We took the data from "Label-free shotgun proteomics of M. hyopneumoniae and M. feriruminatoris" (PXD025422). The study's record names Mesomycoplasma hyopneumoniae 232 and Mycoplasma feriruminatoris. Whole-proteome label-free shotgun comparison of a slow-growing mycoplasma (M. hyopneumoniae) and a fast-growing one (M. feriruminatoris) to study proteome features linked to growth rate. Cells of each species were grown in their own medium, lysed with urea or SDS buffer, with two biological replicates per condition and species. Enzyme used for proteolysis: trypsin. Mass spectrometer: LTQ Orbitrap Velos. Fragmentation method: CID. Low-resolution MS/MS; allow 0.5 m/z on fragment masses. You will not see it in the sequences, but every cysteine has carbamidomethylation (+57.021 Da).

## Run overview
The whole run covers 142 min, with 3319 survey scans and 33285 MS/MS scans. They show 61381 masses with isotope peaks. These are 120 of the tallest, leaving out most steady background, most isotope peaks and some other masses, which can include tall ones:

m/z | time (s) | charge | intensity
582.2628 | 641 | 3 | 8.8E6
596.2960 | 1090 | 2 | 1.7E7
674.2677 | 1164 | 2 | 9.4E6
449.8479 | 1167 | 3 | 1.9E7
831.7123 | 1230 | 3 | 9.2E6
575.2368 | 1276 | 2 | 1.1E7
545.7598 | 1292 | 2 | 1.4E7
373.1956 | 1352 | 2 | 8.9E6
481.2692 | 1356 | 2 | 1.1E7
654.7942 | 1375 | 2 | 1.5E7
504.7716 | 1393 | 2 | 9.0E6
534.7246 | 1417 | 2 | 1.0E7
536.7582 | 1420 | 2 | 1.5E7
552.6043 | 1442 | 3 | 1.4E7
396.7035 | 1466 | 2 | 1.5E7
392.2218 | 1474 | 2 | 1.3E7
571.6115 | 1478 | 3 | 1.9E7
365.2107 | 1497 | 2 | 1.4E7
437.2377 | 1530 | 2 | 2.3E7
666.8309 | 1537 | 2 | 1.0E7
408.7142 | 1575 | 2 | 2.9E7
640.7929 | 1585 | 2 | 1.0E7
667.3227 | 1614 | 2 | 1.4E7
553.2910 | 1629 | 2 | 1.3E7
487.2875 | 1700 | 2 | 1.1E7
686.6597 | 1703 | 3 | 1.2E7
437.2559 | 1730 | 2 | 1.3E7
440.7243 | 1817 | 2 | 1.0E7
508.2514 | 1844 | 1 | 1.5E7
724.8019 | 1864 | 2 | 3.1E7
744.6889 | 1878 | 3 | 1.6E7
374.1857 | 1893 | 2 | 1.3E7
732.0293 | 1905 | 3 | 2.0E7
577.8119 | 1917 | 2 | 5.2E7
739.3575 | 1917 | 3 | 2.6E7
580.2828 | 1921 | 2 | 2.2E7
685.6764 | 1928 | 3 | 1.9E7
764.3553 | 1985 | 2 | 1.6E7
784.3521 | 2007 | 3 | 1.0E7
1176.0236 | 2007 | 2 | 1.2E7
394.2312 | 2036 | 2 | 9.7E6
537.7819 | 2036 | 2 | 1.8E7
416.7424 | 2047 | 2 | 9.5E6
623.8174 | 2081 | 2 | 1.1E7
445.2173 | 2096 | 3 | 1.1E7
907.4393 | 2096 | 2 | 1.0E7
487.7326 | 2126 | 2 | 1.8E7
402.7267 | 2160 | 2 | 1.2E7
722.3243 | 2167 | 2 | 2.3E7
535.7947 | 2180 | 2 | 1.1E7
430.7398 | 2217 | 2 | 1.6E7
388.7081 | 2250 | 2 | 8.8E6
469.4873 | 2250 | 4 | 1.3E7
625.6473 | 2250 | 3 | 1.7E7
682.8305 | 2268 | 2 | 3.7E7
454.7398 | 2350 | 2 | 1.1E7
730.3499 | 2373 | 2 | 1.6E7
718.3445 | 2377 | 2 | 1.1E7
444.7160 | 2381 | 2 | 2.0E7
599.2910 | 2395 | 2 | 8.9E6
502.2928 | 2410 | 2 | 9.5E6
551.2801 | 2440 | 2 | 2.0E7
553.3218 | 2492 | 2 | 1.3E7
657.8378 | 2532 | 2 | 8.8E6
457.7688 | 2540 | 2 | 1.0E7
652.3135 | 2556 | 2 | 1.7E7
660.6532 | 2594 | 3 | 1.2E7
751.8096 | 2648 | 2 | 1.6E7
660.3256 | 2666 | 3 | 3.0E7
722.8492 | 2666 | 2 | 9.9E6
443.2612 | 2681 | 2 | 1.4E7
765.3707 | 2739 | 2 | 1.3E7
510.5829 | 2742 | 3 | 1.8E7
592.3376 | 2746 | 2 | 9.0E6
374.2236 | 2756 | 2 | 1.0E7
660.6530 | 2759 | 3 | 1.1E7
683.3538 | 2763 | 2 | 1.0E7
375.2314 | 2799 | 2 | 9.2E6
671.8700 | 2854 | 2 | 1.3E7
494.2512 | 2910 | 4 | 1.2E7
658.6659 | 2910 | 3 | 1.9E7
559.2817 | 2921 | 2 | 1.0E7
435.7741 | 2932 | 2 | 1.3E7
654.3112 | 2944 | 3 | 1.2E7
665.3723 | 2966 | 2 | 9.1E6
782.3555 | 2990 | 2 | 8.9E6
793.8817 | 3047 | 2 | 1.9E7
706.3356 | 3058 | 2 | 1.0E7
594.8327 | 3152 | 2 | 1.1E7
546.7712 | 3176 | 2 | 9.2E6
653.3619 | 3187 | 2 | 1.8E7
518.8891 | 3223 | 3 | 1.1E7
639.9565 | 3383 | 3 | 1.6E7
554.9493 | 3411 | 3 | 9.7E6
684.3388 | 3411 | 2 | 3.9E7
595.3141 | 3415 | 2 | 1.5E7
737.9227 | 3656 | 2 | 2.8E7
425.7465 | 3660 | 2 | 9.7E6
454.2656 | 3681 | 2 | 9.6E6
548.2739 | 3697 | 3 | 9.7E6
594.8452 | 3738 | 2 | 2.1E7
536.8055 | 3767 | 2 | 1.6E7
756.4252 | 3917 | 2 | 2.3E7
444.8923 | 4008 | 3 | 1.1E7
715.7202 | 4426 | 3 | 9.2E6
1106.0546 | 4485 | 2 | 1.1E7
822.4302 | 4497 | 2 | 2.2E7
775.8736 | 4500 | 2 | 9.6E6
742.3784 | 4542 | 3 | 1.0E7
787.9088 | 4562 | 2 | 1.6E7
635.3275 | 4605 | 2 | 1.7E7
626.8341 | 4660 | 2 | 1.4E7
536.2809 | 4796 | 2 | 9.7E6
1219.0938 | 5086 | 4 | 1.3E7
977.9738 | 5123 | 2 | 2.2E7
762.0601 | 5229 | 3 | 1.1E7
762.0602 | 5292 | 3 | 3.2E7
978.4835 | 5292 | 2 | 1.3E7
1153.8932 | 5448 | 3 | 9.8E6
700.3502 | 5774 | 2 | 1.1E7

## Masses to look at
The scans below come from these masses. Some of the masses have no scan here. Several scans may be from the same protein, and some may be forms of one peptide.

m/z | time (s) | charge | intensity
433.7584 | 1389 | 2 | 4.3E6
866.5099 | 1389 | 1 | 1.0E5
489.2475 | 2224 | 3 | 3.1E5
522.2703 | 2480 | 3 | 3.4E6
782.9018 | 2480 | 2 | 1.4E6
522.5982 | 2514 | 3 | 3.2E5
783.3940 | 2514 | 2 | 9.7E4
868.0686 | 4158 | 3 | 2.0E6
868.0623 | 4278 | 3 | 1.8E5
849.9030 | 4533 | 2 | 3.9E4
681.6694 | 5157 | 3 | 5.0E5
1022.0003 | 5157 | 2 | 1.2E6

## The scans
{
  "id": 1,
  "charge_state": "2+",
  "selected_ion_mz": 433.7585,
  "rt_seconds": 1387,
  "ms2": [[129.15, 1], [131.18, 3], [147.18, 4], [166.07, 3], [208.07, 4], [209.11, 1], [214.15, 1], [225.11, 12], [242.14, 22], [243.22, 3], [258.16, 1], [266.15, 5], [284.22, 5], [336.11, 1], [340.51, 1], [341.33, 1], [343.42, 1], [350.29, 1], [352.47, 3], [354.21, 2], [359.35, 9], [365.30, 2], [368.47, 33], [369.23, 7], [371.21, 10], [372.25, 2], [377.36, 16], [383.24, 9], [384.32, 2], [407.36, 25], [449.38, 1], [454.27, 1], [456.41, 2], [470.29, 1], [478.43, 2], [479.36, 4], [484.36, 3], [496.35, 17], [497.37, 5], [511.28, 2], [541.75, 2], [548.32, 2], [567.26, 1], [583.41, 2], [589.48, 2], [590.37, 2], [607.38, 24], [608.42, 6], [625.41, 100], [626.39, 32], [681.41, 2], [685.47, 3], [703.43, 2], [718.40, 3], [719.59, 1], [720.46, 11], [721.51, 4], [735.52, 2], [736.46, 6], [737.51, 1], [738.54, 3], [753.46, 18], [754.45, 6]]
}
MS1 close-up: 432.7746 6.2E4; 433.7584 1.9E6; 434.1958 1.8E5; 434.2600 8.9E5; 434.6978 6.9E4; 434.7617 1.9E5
Putative IDs: {"IQEIVHK": "99%"}
Explained peaks:
y5	625.41
y6-H2O²⁺	368.47
y5 M+1	626.39
y5-H2O	607.38
b2	242.14
y6	753.46
y4	496.35
y6²⁺	377.36
b2-NH3	225.11
b6	720.46
b3	371.21
y3	383.24
y6 M+1	754.45
y6-NH3	736.46
y2	284.22
y2-H2O	266.15
y4 M+1	497.37
b6 M+1	721.51
y1	147.18
y4-NH3	479.36
b4	484.36
y6-H2O	735.52
b5	583.41
b3-NH3	354.21
b3 M+1	372.25
y3 M+1	384.32
y6-NH3 M+1	737.51

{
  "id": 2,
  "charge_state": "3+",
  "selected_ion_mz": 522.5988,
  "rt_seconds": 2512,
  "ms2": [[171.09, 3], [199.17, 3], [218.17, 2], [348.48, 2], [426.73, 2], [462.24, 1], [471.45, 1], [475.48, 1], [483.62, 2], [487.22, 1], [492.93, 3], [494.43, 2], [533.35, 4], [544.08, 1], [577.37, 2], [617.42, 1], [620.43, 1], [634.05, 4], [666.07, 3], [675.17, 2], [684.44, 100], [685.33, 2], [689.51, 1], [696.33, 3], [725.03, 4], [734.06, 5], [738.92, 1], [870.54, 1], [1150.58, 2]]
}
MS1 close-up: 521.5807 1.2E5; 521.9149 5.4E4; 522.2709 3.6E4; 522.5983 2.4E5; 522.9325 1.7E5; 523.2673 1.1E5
Putative IDs: {"VVTIRDDAYAEN(deam)AK": "98%"}
Explained peaks:
b6 or y12²⁺	684.44
y13²⁺	734.06
y13-H2O²⁺	725.03
y11²⁺	634.05
y5	533.35
b12-H2O²⁺	666.07
a2	171.09
y6	696.33
b2	199.17
y2	218.17
b8	870.54
y4	462.24

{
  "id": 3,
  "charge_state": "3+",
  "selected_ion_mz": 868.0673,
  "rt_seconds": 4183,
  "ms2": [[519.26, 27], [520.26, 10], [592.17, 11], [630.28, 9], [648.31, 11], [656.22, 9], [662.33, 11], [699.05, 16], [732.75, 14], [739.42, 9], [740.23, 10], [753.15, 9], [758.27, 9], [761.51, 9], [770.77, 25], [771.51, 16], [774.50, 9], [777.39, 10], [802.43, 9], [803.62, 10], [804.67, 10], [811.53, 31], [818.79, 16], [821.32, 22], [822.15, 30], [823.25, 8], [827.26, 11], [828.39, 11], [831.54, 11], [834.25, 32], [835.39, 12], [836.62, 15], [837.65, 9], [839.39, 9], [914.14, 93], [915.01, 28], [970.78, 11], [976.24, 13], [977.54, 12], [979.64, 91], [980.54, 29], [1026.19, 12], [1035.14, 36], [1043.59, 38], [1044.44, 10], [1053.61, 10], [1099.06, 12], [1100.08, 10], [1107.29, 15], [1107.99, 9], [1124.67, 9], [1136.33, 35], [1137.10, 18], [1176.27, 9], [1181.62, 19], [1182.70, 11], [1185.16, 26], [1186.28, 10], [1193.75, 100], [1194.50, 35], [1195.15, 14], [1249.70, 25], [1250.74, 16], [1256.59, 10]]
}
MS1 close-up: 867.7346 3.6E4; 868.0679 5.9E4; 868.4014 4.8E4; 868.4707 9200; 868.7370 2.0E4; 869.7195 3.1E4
Putative IDs: {"TN(deam)N(deam)GQQMGQTGSSQGFESLEPFKK": "35%", "TNN(deam)GQ(deam)QMGQTGSSQGFESLEPFKK": "25%", "TNNGQQMGQ(deam)TGSSQGFESLEPFKK via the M+1 peak": "10%", "TNN(deam)GQQ(deam)MGQTGSSQGFESLEPFKK": "10%"}
Explained peaks (first sequence):
y22²⁺	1193.75
y17²⁺	914.14
y18²⁺	979.64
y19²⁺	1043.59
y21²⁺	1136.33
y4	519.26
y15²⁺	821.32
y10	1181.62
y12²⁺	699.05
y8	977.54
y5	648.31
y10 M+1	1182.70
y4 M+1	520.26
y9	1124.67
y6	761.51

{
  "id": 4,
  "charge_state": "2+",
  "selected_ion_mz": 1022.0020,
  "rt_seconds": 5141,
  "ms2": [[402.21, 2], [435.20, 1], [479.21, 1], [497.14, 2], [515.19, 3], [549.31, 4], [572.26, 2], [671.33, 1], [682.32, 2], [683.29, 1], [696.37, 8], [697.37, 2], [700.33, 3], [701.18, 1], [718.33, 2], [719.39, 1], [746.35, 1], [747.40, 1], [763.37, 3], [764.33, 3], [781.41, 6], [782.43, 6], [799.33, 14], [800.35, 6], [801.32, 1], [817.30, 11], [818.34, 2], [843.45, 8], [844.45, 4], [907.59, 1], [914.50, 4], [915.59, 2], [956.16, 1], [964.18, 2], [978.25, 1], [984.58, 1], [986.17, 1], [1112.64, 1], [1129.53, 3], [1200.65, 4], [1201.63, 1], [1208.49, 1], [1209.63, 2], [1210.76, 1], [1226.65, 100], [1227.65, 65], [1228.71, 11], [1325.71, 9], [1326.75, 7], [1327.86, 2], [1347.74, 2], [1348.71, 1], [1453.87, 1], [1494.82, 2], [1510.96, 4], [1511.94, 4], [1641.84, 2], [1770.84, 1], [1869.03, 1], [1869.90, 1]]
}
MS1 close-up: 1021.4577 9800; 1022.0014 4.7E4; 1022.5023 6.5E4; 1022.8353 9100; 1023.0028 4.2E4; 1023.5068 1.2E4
Putative IDs: {"ETSSQGQVPQSAFFFQVR": "99%"}
Explained peaks:
y10	1226.65
y10 M+1	1227.65
b8-H2O	799.33
b8	817.30
y11	1325.71
y6	843.45
y5	696.37
y11 M+1	1326.75
y4	549.31
y6 M+1	844.45
y13 M+1	1511.94
y13	1510.96
b12	1200.65
b5-H2O	515.19
b7-H2O	700.33
b6-H2O	572.26
b8 M+1	818.34
y10-NH3	1209.63
b7	718.33
y5 M+1	697.37
y3	402.21
y10-NH3 M+1	1210.76
b12 M+1	1201.63
b7 M+1	719.39
b7-H2O M+1	701.18

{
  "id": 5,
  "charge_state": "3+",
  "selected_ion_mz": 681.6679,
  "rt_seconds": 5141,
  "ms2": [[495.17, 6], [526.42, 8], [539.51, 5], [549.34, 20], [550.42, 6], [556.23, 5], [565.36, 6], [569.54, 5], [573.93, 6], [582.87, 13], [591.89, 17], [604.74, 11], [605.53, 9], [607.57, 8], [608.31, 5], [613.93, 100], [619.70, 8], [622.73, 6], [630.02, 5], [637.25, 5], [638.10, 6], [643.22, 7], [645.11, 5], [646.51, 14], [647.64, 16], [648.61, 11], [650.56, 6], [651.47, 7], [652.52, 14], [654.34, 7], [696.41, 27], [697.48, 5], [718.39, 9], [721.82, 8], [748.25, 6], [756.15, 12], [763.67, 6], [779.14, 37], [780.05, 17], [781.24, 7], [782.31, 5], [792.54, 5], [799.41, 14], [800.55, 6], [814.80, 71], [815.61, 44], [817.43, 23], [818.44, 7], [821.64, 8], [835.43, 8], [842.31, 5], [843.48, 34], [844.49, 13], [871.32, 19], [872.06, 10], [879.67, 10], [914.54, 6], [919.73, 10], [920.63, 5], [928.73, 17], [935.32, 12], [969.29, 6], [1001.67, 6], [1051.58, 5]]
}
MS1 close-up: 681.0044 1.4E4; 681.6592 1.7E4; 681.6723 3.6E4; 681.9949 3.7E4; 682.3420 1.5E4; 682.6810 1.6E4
The same neutral mass as scan 4, in a different charge state and at about the same time. Shared peaks include that scan's b7, b8, y4, y5 and y6.
Putative IDs: {"ETSSQGQVPQSAFFFQVR": "90%"}
Explained peaks:
y10²⁺	613.93
y6	843.48
y5	696.41
b8	817.43
y4	549.34
b12-H2O²⁺	591.89
b8-H2O	799.41
y6 M+1	844.49
b17²⁺	935.32
y13²⁺	756.15
b7	718.39
b15²⁺	821.64
b8 M+1	818.44
y8	1001.67
y4 M+1	550.42
b8-H2O M+1	800.55
y5 M+1	697.48

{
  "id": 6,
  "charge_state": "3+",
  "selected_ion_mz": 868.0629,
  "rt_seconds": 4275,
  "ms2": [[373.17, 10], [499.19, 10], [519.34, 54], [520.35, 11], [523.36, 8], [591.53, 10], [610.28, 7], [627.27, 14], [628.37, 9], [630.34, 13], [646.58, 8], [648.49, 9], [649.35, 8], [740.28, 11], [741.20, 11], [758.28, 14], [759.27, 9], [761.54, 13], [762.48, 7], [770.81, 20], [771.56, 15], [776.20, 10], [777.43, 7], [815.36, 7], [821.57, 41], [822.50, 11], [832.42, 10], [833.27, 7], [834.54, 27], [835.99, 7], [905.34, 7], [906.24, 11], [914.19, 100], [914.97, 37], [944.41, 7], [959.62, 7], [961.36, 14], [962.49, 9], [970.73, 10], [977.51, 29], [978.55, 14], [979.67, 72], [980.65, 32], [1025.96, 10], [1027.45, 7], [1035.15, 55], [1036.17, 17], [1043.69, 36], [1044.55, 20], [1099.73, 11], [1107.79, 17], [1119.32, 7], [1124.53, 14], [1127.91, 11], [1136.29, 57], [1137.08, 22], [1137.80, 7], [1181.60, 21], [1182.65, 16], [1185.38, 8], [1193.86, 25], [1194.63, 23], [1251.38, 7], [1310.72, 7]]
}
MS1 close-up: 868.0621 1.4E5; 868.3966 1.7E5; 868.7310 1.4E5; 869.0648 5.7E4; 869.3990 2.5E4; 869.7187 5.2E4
Putative IDs: {"TN(deam)N(deam)GQQMGQTGSSQGFESLEPFKK": "40%", "TNN(deam)GQ(deam)QMGQTGSSQGFESLEPFKK": "30%", "TNN(deam)GQQ(deam)MGQTGSSQGFESLEPFKK": "15%"}
Explained peaks (first sequence):
y17²⁺	914.19
y18²⁺	979.67
y21²⁺	1136.29
y4	519.34
y15²⁺	821.57
y19²⁺	1043.69
y8	977.51
y23³⁺	834.54
y22²⁺	1193.86
y10	1181.60
y14²⁺	770.81
y20²⁺	1107.79
y10 M+1	1182.65
b7-H2O	758.28
y8 M+1	978.55
b6-H2O	627.27
b9	961.36
y9	1124.53
y5-H2O	630.34
y6	761.54
b15²⁺	740.28
y4 M+1	520.35
b7	776.20
y10²⁺	591.53
b5-H2O	499.19
y5	648.49
b9 M+1	962.49
b11	1119.32
b8-H2O	815.36
b9-NH3	944.41
y6 M+1	762.48
y8-H2O	959.62
y23²⁺	1251.38

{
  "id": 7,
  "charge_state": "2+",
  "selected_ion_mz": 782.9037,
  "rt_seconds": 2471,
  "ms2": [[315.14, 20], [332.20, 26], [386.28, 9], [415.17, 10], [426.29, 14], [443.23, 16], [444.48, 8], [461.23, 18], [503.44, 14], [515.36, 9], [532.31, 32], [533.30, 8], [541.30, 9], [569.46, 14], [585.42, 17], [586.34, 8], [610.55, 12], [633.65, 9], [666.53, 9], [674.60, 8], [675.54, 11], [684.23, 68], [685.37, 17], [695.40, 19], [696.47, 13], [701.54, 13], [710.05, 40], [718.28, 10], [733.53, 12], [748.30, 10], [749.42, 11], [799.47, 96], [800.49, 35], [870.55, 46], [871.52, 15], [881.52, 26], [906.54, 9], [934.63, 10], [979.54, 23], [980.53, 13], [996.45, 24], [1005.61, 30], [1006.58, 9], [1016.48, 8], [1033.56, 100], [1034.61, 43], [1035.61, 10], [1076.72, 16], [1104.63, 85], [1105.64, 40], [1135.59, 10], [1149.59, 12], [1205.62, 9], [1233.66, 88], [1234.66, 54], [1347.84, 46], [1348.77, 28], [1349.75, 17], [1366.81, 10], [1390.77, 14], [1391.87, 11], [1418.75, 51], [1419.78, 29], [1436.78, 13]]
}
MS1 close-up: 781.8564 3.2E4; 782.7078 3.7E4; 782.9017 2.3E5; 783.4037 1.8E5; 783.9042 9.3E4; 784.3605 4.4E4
Putative IDs: {"VVTIRDDAYAENAK": "99%"}
Explained peaks:
b9	1033.56
b7	799.47
b11	1233.66
b10	1104.63
b11 M+1	1234.66
b13	1418.75
b12	1347.84
b8	870.55
b9 M+1	1034.61
b13²⁺	710.05
b10 M+1	1105.64
b7 M+1	800.49
y5	532.31
a9	1005.61
b13 M+1	1419.78
b12 M+1	1348.77
y3	332.20
y8	881.52
y9	996.45
y6	695.40
y4	461.23
y4-H2O	443.23
b8 M+1	871.52
b5	569.46
a13	1390.77
y13²⁺	733.53
y7-NH3	749.42
y12	1366.81
a11	1205.62
b6-H2O	666.53
b9-NH3	1016.48
y5 M+1	533.30

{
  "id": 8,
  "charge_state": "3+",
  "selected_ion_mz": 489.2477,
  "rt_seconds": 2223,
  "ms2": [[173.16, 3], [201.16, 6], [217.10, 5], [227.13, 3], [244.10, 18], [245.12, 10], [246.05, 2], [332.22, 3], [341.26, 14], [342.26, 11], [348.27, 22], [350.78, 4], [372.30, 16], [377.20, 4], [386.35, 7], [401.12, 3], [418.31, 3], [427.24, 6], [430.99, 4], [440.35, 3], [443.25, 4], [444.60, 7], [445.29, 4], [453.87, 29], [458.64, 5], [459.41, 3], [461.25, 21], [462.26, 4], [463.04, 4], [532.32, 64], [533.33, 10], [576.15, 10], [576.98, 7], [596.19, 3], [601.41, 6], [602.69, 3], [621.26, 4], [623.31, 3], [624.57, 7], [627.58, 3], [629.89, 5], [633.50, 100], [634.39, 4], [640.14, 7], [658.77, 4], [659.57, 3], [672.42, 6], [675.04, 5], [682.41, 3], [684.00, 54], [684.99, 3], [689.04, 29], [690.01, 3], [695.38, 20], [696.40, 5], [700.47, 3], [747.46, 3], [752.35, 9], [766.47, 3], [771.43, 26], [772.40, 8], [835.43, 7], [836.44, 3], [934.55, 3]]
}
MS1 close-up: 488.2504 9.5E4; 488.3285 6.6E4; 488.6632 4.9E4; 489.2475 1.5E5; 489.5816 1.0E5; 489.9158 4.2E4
Relative to scan 7, this peptide measures about 99.07 Da lighter. Recurring here: that scan's y3, y4, y5 and y6. Shifted by that mass, divided by the ion's charge: scan 7's b7 to 700.47 (b6 here), b8 to 771.43 (b7 here), b9 to 934.55 (b8 here), y13²⁺ to 684.00 (y12²⁺ here).
Putative IDs: {"VTIRDDAYAENAK": "99%"}
Explained peaks:
y11²⁺	633.50
y5	532.32
y12²⁺	684.00
b7	771.43
y6²⁺	348.27
y4	461.25
y6	695.38
y5 M+1	533.33
b7 M+1	772.40
b7²⁺	386.35
y6 M+1	696.40
y4 M+1	462.26
y4-H2O	443.25
b6²⁺	350.78
y3	332.22
b6	700.47
b8	934.55
a2	173.16
y7	766.47
b6-H2O	682.41

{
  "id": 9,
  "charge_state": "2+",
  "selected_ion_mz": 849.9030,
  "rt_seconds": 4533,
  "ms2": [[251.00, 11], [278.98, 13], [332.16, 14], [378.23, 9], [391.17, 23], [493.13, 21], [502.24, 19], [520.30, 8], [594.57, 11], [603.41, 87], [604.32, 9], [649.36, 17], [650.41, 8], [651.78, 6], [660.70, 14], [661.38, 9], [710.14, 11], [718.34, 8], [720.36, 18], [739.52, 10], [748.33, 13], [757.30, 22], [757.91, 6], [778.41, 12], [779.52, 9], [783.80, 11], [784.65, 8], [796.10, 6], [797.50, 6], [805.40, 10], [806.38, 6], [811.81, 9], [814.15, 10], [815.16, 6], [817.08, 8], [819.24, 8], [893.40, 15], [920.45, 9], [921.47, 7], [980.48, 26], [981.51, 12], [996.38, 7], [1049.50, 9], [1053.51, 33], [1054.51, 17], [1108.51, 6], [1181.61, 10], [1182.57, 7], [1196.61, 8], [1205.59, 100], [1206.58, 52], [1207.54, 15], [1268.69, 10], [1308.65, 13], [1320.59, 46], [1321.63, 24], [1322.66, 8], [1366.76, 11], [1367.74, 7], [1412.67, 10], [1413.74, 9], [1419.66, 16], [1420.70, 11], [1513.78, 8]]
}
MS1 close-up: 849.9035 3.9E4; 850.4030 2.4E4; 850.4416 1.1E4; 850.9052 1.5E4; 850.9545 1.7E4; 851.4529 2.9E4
Putative IDs: {"GQTGSSQGFESLEPFK": "99%"}
Explained peaks:
y9	1053.51
y3	391.17
y14²⁺	757.30
y4-H2O	502.24
y6	720.36
y9 M+1	1054.51
b13	1308.65
y10	1181.61
y13	1412.67
y11	1268.69
y13 M+1	1413.74
b11-NH3	1049.50
y14	1513.78
y4	520.30
y8	996.38
y10 M+1	1182.57

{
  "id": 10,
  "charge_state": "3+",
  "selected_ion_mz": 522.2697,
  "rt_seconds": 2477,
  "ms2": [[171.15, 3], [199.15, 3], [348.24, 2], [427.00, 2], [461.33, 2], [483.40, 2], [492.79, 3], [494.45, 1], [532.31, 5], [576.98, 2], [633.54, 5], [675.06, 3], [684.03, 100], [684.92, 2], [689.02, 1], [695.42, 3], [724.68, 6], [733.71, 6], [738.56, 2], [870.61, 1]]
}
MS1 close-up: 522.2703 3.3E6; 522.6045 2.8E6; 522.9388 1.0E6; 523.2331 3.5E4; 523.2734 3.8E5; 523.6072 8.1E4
Same neutral mass as scan 7, at another charge and at about the same time. Recurring here: that scan's b8, y4, y5, y6 and y13²⁺.
Putative IDs: {"VVTIRDDAYAENAK": "99%"}
Explained peaks:
y12²⁺	684.03
y13²⁺	733.71
y5	532.31
y11²⁺	633.54
y6	695.42
b2	199.15
a2	171.15
y6²⁺	348.24
y4	461.33
b8	870.61

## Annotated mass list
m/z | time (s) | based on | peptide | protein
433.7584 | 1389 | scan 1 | IQEIVHK | p146
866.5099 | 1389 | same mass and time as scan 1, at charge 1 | IQEIVHK | p146
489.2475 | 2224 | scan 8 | VTIRDDAYAENAK | p146
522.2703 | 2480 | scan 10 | VVTIRDDAYAENAK | p146
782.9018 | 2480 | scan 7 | VVTIRDDAYAENAK | p146
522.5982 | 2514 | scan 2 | VVTIRDDAYAEN(deam)AK | p146
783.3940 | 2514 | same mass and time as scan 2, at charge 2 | VVTIRDDAYAEN(deam)AK | p146
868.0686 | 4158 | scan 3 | TN(deam)N(deam)GQQMGQTGSSQGFESLEPFKK (only a guess) | p146, if the peptide is right
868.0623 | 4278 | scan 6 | TN(deam)N(deam)GQQMGQTGSSQGFESLEPFKK (site uncertain) | p146
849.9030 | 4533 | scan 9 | GQTGSSQGFESLEPFK | p146
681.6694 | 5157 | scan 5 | ETSSQGQVPQSAFFFQVR | p146
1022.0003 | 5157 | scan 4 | ETSSQGQVPQSAFFFQVR | p146

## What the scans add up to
- Scans 1, 2, 4, 5, 6, 7, 8, 9 and 10: 6 peptides of P146 adhesin like-protein, p97 paralog (p146, Q5ZZM3, Mesomycoplasma hyopneumoniae). These scans cover residues 1169-1199, 1208-1221 and 1252-1269 of its 1317 residues. Scan 3 may belong here too.